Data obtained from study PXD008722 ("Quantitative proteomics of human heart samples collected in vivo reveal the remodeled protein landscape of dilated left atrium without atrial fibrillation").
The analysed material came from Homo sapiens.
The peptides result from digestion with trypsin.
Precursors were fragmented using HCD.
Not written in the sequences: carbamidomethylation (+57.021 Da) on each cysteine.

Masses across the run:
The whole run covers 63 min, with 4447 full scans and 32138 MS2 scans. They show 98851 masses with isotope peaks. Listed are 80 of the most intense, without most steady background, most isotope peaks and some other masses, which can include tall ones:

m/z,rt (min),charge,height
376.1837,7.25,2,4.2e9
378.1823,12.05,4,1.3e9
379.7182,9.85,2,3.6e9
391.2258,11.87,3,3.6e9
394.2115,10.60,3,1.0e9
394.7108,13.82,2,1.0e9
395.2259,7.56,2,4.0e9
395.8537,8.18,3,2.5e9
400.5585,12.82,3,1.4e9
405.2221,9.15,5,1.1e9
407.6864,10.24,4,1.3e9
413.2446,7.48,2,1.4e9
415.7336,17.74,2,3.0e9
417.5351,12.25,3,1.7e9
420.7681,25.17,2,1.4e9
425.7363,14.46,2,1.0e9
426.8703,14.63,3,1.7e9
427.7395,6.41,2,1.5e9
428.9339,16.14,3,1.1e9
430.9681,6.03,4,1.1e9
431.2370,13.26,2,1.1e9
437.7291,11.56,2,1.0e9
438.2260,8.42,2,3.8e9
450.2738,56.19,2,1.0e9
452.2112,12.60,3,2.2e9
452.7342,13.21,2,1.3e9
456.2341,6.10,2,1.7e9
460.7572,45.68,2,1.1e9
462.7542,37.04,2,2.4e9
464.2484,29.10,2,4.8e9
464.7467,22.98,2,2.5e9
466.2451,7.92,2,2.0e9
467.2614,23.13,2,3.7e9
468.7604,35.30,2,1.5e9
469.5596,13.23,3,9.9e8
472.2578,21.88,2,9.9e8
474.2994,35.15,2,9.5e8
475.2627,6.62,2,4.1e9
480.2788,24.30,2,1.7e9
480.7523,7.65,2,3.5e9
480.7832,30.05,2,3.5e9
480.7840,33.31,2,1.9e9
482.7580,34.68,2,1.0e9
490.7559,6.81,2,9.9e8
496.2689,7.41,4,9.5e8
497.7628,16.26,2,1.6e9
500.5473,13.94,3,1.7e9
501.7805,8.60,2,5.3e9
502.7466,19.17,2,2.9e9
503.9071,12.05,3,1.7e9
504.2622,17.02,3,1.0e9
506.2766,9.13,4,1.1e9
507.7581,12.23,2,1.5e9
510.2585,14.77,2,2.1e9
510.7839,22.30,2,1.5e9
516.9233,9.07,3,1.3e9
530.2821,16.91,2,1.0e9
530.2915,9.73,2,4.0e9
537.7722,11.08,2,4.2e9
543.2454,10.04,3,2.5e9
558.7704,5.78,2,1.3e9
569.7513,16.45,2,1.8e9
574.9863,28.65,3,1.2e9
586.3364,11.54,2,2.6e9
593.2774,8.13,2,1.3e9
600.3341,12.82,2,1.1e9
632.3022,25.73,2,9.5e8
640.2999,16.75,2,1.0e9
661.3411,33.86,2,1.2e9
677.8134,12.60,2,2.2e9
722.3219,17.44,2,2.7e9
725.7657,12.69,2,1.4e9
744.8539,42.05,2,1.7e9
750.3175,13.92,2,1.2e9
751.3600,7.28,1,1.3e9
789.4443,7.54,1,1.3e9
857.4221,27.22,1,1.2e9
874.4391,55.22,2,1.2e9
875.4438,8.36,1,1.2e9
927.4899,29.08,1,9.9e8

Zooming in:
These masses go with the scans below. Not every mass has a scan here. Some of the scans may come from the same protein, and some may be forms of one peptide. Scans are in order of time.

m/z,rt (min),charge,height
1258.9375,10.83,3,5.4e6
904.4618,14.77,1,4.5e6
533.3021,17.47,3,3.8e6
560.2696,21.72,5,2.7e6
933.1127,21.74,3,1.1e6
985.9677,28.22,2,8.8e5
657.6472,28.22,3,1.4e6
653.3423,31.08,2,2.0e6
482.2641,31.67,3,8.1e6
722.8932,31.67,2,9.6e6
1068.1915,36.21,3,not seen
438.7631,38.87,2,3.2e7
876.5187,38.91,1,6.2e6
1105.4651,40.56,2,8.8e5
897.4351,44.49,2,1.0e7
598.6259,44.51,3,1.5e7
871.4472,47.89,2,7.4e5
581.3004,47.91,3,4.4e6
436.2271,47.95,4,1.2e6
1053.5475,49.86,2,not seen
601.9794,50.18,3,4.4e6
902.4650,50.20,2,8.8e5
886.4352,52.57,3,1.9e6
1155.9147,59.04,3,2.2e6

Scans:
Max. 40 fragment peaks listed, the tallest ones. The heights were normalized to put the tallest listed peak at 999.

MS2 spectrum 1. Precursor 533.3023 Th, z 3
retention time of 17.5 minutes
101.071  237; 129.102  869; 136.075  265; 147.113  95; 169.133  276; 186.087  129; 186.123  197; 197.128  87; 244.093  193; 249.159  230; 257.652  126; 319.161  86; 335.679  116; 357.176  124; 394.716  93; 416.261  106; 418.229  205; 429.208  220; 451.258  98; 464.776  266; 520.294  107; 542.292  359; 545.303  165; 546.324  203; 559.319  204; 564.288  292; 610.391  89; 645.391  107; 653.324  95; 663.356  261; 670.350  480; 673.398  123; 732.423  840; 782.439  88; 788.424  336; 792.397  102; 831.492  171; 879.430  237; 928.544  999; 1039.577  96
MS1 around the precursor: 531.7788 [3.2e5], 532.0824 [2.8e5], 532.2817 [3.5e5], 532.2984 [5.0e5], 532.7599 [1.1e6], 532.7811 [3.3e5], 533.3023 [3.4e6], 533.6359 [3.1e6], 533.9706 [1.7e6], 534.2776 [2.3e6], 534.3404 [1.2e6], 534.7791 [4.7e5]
Assignment: GKGGEIQPVSVKVGDK
Reliability: very high
Source protein: 10 kDa heat shock protein, mitochondrial (HSPE1, P61604)
Assignments: 928.544 y9, 129.102 y1-H2O, 732.423 y7, 670.350 b7, 542.292 b6, 169.133 int. PV-CO, 464.776 y9++, 101.071 imm(Q), 429.208 b5, 418.229 y4, 546.324 y5, 186.123 b2, 244.093 int. GGE, 831.492 y8, 357.176 int. GGEI, 335.679 b7++, 645.391 y6, 520.294 y10-NH3++, 1039.577 y10-NH3, 147.113 y1, 653.324 b7-NH3, 610.391 int. PVSVKV, 197.128 int. PV, 319.161 y3

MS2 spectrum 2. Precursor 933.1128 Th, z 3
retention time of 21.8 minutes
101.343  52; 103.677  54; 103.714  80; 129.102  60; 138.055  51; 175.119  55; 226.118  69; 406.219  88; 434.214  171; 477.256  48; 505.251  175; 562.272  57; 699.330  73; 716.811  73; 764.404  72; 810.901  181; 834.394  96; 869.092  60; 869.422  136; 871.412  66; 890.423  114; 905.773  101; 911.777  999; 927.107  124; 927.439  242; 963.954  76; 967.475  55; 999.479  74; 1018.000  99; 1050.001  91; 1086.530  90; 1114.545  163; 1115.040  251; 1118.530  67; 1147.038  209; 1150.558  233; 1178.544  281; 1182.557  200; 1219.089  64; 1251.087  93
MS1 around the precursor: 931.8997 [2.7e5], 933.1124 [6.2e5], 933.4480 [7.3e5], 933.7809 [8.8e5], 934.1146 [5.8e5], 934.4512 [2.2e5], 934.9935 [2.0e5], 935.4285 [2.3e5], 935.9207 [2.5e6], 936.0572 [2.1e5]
Assignment: AGPAHAGHTAPM(ox)RPSYSAQEGLAGYQR
Reliability: high
Source protein: Tensin-1 (TNS1, Q9HBL0)
Assignments: 911.777 precursor-CH4SO+++, 1115.040 y21-CH4SO++, 927.439 precursor-NH3+++, 1150.558 y22-CH4SO++, 1147.038 y21++, 1182.557 y22++, 505.251 b6, 434.214 b5, 927.107 precursor-H2O+++, 890.423 y25+++, 1018.000 y19-CH4SO++, 1251.087 y23++, 1050.001 y19++, 1086.530 y20-CH4SO++, 406.219 a5, 963.954 y17++, 999.479 y18++, 699.330 b8, 764.404 y7, 226.118 b3, 1118.530 y20++, 871.412 b10, 1219.089 y23-CH4SO++, 562.272 b7, 967.475 y18-CH4SO++, 175.119 y1, 477.256 a6

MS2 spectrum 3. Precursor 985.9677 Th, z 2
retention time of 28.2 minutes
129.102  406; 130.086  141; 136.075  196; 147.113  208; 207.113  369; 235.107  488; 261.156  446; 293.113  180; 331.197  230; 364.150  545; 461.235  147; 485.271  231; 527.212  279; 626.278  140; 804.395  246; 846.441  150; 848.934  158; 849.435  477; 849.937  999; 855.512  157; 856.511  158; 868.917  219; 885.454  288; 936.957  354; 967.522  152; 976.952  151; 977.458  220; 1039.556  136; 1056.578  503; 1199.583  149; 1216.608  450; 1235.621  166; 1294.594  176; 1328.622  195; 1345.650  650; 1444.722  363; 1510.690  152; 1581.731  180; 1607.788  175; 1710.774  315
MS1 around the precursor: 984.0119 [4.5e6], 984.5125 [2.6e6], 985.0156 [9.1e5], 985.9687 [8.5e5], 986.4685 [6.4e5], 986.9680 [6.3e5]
Assignment: AYEYVECPIRGTAAENK
Reliability: very high
Source protein: Holocytochrome c-type synthase (HCCS, P53701)
Assignments: 1345.650 y12, 364.150 b3, 1056.578 y10, 235.107 b2, 1216.608 y11, 261.156 y2, 129.102 y1-H2O, 207.113 a2, 1444.722 y13, 1710.774 b15, 527.212 b4, 804.395 y14++, 977.458 precursor-NH3++, 868.917 y15++, 147.113 y1, 136.075 imm(Y), 1328.622 y12-NH3, 1581.731 b14, 293.113 int. YE, 1607.788 y14, 1510.690 b13, 976.952 precursor-H2O++, 846.441 y8, 1199.583 y11-NH3, 461.235 y4, 130.086 y1-NH3, 626.278 b5, 1039.556 y10-NH3

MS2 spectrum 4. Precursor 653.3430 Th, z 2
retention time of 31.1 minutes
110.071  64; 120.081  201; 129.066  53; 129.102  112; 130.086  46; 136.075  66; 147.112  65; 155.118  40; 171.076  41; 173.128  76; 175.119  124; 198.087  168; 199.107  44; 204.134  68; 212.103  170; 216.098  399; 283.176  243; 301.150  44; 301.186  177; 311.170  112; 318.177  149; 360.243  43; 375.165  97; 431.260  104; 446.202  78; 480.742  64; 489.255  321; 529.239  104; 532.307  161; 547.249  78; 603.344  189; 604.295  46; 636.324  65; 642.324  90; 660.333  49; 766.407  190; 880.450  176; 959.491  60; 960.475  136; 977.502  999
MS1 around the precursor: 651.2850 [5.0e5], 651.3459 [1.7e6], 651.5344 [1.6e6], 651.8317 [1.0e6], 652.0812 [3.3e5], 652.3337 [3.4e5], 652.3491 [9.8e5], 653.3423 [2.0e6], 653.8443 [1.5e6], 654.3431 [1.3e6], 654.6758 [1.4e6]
Assignment: AGSLPNYATINGK
Reliability: very high
Source protein: Tensin-1 (TNS1, Q9HBL0)
Assignments: 977.502 y9, 216.098 b3, 489.255 y9++, 766.407 y7, 603.344 y6, 880.450 y8, 212.103 int. PN, 198.087 b3-H2O, 532.307 y5, 318.177 y3, 960.475 y9-NH3, 129.102 y1-H2O, 311.170 b4-H2O, 431.260 y4, 375.165 int. PNY, 446.202 int. PNYA, 547.249 int. PNYAT, 204.134 y2, 136.075 imm(Y), 147.112 y1, 480.742 y9-NH3++, 959.491 y9-H2O, 129.066 b2, 660.333 int. PNYATI, 130.086 y1-NH3, 301.150 y3-NH3

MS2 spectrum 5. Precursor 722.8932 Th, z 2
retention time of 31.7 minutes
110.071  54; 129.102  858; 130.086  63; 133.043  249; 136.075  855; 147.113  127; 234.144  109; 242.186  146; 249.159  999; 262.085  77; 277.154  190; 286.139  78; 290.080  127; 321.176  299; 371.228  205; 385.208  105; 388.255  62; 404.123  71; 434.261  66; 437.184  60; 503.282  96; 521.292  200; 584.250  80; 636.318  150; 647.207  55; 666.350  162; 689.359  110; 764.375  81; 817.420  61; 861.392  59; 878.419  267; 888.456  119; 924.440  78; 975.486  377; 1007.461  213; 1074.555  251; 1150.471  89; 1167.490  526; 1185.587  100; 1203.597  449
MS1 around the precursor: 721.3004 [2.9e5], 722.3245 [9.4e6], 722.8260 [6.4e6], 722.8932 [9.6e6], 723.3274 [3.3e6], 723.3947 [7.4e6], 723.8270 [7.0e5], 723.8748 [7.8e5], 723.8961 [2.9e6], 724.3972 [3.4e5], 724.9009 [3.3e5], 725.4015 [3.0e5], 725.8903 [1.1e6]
Assignment: IKEVSAQWDQLK
Reliability: very high
Source protein: Spectrin beta chain, erythrocytic (SPTB, P11277)
Assignments: 129.102 y1-H2O, 1203.597 y10, 975.486 y8, 1074.555 y9, 371.228 b3, 666.350 y11++, 242.186 b2, 147.113 y1, 888.456 y7, 689.359 y5, 1185.587 b10, 503.282 y4, 130.086 y1-NH3, 388.255 y3, 817.420 y6
Another precursor seems to contribute: YICENQDSISSK, charge 2, m/z 722.32; its peaks: 234.144 y2, 277.154 b2, 321.176 y3, 434.261 y4, 437.184 b3, 521.292 y5, 636.318 y6, 764.375 y7, 878.419 y8, 1007.461 y9, 1167.490 y10

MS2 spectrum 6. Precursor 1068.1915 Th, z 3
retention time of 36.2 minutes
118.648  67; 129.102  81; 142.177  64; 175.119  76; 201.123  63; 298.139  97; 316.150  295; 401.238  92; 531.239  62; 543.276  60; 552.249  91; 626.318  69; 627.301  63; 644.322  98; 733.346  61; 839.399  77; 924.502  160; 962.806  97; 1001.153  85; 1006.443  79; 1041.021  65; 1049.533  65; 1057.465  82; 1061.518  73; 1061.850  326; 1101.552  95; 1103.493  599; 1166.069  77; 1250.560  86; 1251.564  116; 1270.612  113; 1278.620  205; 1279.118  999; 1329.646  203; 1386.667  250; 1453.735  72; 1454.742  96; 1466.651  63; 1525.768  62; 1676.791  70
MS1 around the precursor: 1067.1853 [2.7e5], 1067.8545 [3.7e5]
Assignment: unidentified

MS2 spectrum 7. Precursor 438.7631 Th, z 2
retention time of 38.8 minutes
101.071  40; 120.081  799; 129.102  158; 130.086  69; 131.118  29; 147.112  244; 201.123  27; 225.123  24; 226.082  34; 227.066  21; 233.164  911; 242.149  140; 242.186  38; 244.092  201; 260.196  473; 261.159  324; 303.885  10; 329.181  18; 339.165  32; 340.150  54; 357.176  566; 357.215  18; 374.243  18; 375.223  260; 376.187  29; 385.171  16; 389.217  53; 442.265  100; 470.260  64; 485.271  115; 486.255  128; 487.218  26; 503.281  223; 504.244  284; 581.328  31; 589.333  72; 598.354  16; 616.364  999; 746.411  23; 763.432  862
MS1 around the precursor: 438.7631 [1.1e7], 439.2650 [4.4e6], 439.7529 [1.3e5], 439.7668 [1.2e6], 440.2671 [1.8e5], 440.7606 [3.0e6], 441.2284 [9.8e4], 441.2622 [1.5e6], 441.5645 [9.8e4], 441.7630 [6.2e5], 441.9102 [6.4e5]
Assignment: IFLQDIK
Reliability: high
Source protein: Ferritin heavy chain (FTH1, P02794)
Assignments: 616.364 y5, 233.164 a2, 763.432 y6, 120.081 imm(F), 357.176 int. LQD, 260.196 y2, 261.159 b2, 504.244 int. FLQD, 375.223 y3, 147.112 y1, 503.281 y4, 244.092 int. QD, 129.102 y1-H2O, 242.149 int. LQ, 486.255 y4-NH3, 485.271 b4-NH3, 130.086 y1-NH3, 470.260 int. LQDI, 389.217 int. FLQ, 101.071 imm(Q), 242.186 y2-H2O, 746.411 y6-NH3, 357.215 y3-H2O, 374.243 b3, 598.354 y5-H2O

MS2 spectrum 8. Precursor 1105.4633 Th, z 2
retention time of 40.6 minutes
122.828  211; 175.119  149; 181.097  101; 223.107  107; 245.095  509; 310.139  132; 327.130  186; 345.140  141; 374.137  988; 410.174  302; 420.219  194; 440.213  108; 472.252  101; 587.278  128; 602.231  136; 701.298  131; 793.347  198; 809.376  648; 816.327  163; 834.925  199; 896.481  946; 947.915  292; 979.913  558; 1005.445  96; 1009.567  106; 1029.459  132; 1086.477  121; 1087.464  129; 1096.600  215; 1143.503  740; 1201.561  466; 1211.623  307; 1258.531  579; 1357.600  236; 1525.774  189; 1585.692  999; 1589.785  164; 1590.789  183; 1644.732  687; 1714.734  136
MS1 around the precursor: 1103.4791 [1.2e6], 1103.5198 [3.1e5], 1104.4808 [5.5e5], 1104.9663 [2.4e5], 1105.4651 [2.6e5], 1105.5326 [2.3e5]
Assignment: SYPM(ox)EPMVN(deam)GGGYPYESASR via the M+1 peak
Reliability: high
Source protein: Tensin-1 (TNS1, Q9HBL0)
Assignments: 1585.692 y15, 374.137 int. PM(ox)E, 1143.503 y11, 809.376 y7, 1258.531 y12, 979.913 y18++, 947.915 y18-CH4SO++, 1357.600 y13, 793.347 y15++, 420.219 y4, 175.119 y1, 1714.734 y16, 602.231 int. PM(ox)EPM, 1029.459 y9, 701.298 int. PM(ox)EPMV, 1086.477 y10, 223.107 a2

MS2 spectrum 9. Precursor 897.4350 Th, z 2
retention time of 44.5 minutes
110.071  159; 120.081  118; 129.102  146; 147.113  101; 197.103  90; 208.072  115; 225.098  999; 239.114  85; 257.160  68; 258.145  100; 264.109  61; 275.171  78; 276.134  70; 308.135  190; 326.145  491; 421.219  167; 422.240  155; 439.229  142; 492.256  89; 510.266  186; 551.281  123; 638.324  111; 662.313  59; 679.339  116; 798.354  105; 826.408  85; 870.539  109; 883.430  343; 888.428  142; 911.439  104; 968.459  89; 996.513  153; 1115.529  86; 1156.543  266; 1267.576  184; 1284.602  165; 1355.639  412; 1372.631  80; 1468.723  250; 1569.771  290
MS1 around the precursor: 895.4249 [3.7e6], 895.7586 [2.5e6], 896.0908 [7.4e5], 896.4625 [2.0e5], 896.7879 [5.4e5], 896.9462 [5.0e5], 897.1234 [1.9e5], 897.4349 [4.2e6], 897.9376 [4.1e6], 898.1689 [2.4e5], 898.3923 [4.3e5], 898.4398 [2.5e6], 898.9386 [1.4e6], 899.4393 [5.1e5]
Assignment: SHTLAQCLGFQEFQK
Reliability: very high
Source protein: Spectrin beta chain, erythrocytic (SPTB, P11277)
Assignments: 225.098 b2, 326.145 b3, 1355.639 y11, 883.430 y7, 1569.771 y13, 1156.543 y9, 1468.723 y12, 308.135 b3-H2O, 510.266 b5, 1267.576 y10-NH3, 421.219 b4-H2O, 1284.602 y10, 110.071 imm(H), 422.240 y3, 996.513 y8, 129.102 y1-H2O, 888.428 precursor-H2O++, 439.229 b4, 551.281 y4, 120.081 imm(F), 679.339 y5, 638.324 b6, 798.354 b7, 911.439 b8, 147.113 y1, 258.145 y2-NH3, 197.103 a2, 968.459 b9, 492.256 b5-H2O, 1115.529 b10, 826.408 y6, 239.114 int. HT, 1372.631 b12, 275.171 y2, 276.134 int. FQ, 257.160 y2-H2O, 662.313 y5-NH3

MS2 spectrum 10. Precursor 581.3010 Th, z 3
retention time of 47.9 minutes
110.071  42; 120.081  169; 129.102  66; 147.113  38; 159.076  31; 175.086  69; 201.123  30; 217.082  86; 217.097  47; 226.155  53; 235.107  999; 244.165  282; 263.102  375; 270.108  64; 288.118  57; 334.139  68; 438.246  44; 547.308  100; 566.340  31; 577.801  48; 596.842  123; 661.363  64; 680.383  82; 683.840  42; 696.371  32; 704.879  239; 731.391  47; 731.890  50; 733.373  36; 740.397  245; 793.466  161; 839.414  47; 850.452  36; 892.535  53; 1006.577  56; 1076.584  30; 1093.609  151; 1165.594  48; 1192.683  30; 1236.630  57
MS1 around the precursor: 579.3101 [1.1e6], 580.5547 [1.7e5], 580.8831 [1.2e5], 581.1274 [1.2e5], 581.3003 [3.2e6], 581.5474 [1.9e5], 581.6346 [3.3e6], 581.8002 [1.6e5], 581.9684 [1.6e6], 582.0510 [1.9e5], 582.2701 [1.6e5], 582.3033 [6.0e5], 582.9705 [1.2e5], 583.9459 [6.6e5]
Assignment: DFASEVSNVLNKGHPK
Reliability: very high
Source protein: Signal transducing adapter molecule 1 (STAM, Q92783)
Assignments: 235.107 a2, 263.102 b2, 244.165 y2, 740.397 y14++, 704.879 y13++, 120.081 imm(F), 793.466 y7, 1093.609 y10, 596.842 y11++, 547.308 y10++, 217.082 int. SE, 680.383 y6, 334.139 b3, 129.102 y1-H2O, 661.363 y12++, 270.108 int. ASE-H2O, 288.118 int. ASE, 1006.577 y9, 892.535 y8, 226.155 y2-H2O, 731.890 y14-NH3++, 731.391 y14-H2O++, 438.246 y4, 110.071 imm(H), 147.113 y1, 696.371 y13-NH3++, 159.076 int. AS, 566.340 y5, 1192.683 y11, 1076.584 y10-NH3

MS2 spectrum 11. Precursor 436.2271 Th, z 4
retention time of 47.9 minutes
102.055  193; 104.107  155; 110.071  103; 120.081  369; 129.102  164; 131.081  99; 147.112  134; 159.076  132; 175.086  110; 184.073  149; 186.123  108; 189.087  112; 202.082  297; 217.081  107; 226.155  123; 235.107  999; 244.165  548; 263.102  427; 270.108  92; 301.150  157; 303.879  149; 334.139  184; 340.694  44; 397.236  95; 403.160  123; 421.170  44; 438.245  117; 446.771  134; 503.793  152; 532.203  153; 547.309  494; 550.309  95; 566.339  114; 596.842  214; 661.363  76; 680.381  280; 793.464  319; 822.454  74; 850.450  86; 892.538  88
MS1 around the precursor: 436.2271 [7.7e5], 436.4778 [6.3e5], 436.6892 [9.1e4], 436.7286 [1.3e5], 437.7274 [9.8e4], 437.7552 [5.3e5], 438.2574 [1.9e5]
Same neutral mass as scan 10, in a different charge state and at about the same time. Recurring here: that scan's y4, y5, y6, y7, y8, y10++, y11++ and y12++.
Assignment: DFASEVSNVLNKGHPK
Reliability: very high
Source protein: Signal transducing adapter molecule 1 (STAM, Q92783)
Assignments: 235.107 a2, 244.165 y2, 547.309 y10++, 263.102 b2, 120.081 imm(F), 793.464 y7, 202.082 int. SN, 680.381 y6, 596.842 y11++, 102.055 imm(E), 334.139 b3, 129.102 y1-H2O, 301.150 int. VSN, 532.203 b5-H2O, 503.793 y9++, 184.073 int. SN-H2O, 147.112 y1, 446.771 y8++, 159.076 int. AS, 226.155 y2-H2O, 403.160 b4-H2O, 438.245 y4, 566.339 y5, 189.087 int. SE-CO, 186.123 int. KG, 217.081 int. SE, 110.071 imm(H), 131.081 int. AS-CO, 397.236 y7++, 892.538 y8, 661.363 y12++, 421.170 b4, 340.694 y6++

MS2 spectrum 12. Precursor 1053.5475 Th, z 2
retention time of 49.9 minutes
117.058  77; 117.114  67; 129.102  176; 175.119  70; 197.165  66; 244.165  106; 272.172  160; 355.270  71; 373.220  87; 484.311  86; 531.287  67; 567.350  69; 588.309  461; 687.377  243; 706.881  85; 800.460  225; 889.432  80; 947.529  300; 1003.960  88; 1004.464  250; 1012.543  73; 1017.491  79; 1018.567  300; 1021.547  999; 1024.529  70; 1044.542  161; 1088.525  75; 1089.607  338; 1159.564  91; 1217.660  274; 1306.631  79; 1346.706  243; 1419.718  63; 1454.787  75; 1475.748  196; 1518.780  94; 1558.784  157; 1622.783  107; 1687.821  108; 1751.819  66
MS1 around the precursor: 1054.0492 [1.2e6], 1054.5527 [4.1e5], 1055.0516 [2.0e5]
Assignment: KLLEM(ox)EEQAAFLVGSATPR
Reliability: very high
Source protein: Amine oxidase [copper-containing] 3 (AOC3, Q16853)
Assignments: 1021.547 precursor-CH4SO++, 588.309 y6, 1089.607 y11, 1018.567 y10, 947.529 y9, 1217.660 y12, 1346.706 y13, 687.377 y7, 800.460 y8, 1475.748 y14, 1044.542 precursor-H2O++, 272.172 y2, 1558.784 b14-NH3, 1687.821 y16-CH4SO, 1622.783 y15, 1518.780 b13, 1159.564 b10, 373.220 y3, 484.311 b4, 889.432 b7, 1017.491 b8, 1306.631 b11, 1088.525 b9, 1454.787 b13-CH4SO, 355.270 b3, 175.119 y1, 1024.529 b9-CH4SO, 567.350 b5-CH4SO, 531.287 y5, 1751.819 y16, 1419.718 b12

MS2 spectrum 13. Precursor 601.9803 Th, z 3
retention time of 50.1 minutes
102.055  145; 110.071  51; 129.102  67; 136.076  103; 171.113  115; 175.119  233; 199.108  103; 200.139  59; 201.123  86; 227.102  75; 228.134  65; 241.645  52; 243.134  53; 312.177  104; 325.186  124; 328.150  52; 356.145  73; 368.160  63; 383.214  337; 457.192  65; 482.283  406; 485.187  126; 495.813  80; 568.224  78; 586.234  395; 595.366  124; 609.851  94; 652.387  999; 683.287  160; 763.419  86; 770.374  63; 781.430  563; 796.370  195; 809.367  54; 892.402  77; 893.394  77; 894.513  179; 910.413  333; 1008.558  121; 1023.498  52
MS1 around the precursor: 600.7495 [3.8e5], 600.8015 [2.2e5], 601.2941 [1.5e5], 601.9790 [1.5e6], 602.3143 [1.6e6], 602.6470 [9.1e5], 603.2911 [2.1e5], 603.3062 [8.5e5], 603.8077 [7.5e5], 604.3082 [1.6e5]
Assignment: TPEEEPLNLEGLVAHR
Reliability: high
Source protein: Tensin-1 (TNS1, Q9HBL0)
Assignments: 652.387 y6, 781.430 y7, 482.283 y4, 586.234 b5, 383.214 y3, 910.413 b8, 175.119 y1, 796.370 b7, 894.513 y8, 683.287 b6, 102.055 imm(E), 485.187 int. PEEE, 595.366 y5, 325.186 int. PLN, 1008.558 y9, 171.113 a2, 312.177 y2, 199.108 b2, 609.851 y11++, 763.419 y7-H2O, 568.224 b5-H2O, 892.402 b8-H2O, 893.394 b8-NH3, 227.102 int. PE, 356.145 int. PEE, 457.192 b4, 228.134 int. LN, 200.139 int. LN-CO, 243.134 int. LE, 328.150 b3, 1023.498 b9, 241.645 y4++, 110.071 imm(H)

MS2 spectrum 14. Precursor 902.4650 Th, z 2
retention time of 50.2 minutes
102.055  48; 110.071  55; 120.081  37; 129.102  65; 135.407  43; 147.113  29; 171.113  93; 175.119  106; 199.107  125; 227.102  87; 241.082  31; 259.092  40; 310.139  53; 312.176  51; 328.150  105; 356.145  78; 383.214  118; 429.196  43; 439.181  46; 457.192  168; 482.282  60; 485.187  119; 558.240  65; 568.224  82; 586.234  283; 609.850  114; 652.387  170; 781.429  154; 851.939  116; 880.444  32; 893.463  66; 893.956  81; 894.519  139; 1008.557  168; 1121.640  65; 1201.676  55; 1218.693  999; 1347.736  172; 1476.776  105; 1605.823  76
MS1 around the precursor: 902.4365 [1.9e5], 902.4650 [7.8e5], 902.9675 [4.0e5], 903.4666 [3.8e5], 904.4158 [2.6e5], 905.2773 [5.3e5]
The same neutral mass as scan 13, at another charge and at about the same time. Recurring here: that scan's y2, y3, y4, y6, y7, y8, y9 and y11++.
Assignment: TPEEEPLNLEGLVAHR
Reliability: very high
Source protein: Tensin-1 (TNS1, Q9HBL0)
Assignments: 1218.693 y11, 586.234 b5, 1347.736 y12, 652.387 y6, 1008.557 y9, 457.192 b4, 781.429 y7, 894.519 y8, 199.107 b2, 485.187 int. PEEE, 383.214 y3, 851.939 y15++, 609.850 y11++, 175.119 y1, 1476.776 y13, 328.150 b3, 171.113 a2, 227.102 int. PE, 568.224 b5-H2O, 893.956 precursor-NH3++, 356.145 int. PEE, 1605.823 y14, 893.463 precursor-H2O++, 1121.640 y10, 558.240 a5, 482.282 y4, 1201.676 y11-NH3, 110.071 imm(H), 310.139 b3-H2O, 312.176 y2, 102.055 imm(E), 439.181 b4-H2O, 429.196 a4, 259.092 int. EE, 241.082 int. EE-H2O

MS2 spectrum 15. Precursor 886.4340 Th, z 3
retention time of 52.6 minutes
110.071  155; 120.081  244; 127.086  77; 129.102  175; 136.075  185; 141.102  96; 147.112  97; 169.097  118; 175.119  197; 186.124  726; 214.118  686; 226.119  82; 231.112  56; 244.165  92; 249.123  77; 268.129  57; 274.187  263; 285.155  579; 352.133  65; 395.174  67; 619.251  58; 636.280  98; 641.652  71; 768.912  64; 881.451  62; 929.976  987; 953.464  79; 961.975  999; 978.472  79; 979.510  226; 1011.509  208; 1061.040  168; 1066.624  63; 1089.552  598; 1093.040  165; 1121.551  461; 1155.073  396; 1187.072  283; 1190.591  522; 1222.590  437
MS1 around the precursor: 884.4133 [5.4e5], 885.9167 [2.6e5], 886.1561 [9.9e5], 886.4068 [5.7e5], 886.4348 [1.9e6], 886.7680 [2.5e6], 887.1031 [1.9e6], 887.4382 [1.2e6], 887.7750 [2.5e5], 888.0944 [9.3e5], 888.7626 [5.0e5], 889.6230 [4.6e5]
Assignment: NVAMGYVPCEYSRPGTM(ox)LLVEVR
Reliability: high
Source protein: Aminomethyltransferase, mitochondrial (AMT, P48728)
Assignments: 961.975 y16++, 929.976 y16-CH4SO++, 186.124 a2, 214.118 b2, 1089.552 y19-CH4SO++, 285.155 b3, 1190.591 y21-CH4SO++, 1121.551 y19++, 1222.590 y21++, 1155.073 y20-CH4SO++, 1187.072 y20++, 274.187 y2, 979.510 y17-CH4SO++, 1011.509 y17++, 175.119 y1, 136.075 imm(Y), 1061.040 y18-CH4SO++, 1093.040 y18++, 636.280 b6, 953.464 y16-NH3++, 352.133 int. MGY, 768.912 y13++, 1066.624 y10-CH4SO, 619.251 b6-NH3, 268.129 b3-NH3

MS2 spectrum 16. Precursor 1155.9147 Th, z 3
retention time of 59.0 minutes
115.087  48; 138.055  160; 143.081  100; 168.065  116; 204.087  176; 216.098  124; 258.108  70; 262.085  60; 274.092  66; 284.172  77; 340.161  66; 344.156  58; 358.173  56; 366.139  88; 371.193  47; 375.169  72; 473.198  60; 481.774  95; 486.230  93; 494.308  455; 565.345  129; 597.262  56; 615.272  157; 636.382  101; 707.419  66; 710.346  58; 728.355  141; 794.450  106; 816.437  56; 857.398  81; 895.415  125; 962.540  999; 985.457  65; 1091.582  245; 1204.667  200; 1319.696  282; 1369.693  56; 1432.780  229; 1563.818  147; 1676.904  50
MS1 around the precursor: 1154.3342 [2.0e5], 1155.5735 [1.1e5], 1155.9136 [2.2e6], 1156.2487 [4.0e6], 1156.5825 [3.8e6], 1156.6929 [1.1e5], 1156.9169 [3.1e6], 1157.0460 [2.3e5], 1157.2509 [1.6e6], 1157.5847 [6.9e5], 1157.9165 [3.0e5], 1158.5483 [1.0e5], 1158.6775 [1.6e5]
Assignment: AASQQEIEQSIETLNM(ox)LMLDLEPASAAAPLHK
Reliability: very high
Source protein: Tensin-1 (TNS1, Q9HBL0)
Assignments: 962.540 y10, 494.308 y4, 1319.696 y13, 1091.582 y11, 1432.780 y14, 1204.667 y12, 615.272 b6, 1563.818 y15, 728.355 b7, 565.345 y5, 216.098 int. SQ, 794.450 y8, 636.382 y6, 143.081 b2, 481.774 y10++, 486.230 b5, 857.398 b8, 284.172 y2, 375.169 int. LNM(ox), 258.108 int. QE, 340.161 b4-H2O, 707.419 y7, 985.457 b9, 262.085 int. NM(ox), 473.198 int. SQQE, 344.156 int. SQQ, 710.346 b7-H2O, 358.173 b4, 1369.693 y25++, 597.262 b6-H2O, 1676.904 y16, 115.087 a2, 371.193 int. QEI

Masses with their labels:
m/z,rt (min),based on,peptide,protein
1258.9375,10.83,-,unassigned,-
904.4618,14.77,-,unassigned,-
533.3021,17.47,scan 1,GKGGEIQPVSVKVGDK,HSPE1
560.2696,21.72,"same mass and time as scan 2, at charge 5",AGPAHAGHTAPM(ox)RPSYSAQEGLAGYQR,TNS1
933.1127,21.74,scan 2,AGPAHAGHTAPM(ox)RPSYSAQEGLAGYQR,TNS1
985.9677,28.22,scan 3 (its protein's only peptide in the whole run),AYEYVECPIRGTAAENK,HCCS (rests on one peptide)
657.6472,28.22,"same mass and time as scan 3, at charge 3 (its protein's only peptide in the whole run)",AYEYVECPIRGTAAENK,HCCS (rests on one peptide)
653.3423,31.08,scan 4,AGSLPNYATINGK,TNS1
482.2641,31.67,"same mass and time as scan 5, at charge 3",IKEVSAQWDQLK,SPTB
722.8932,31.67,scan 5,IKEVSAQWDQLK,SPTB
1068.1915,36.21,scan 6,unassigned,-
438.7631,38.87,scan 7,IFLQDIK,FTH1
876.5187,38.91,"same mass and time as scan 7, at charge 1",IFLQDIK,FTH1
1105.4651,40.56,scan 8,SYPM(ox)EPMVN(deam)GGGYPYESASR via the M+1 peak,TNS1
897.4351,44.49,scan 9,SHTLAQCLGFQEFQK,SPTB
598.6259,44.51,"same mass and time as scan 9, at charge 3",SHTLAQCLGFQEFQK,SPTB
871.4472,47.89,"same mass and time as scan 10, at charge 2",DFASEVSNVLNKGHPK,STAM
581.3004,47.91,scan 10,DFASEVSNVLNKGHPK,STAM
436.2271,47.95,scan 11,DFASEVSNVLNKGHPK,STAM
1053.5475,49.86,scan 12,KLLEM(ox)EEQAAFLVGSATPR,AOC3
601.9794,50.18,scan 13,TPEEEPLNLEGLVAHR,TNS1
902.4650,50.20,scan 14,TPEEEPLNLEGLVAHR,TNS1
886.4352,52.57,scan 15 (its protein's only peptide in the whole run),NVAMGYVPCEYSRPGTM(ox)LLVEVR,AMT (rests on one peptide)
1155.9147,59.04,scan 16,AASQQEIEQSIETLNM(ox)LMLDLEPASAAAPLHK,TNS1

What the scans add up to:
- Scans 2, 4, 8, 13, 14 and 16: 5 peptides of Tensin-1 (TNS1, Q9HBL0). These scans cover residues 672-718, 824-855, 985-1000 and 1502-1514 of its 1839 residues.
- Scans 5 and 9: 2 peptides of Spectrin beta chain, erythrocytic (SPTB, P11277). These scans cover residues 718-729 and 1161-1175 of its 2137 residues.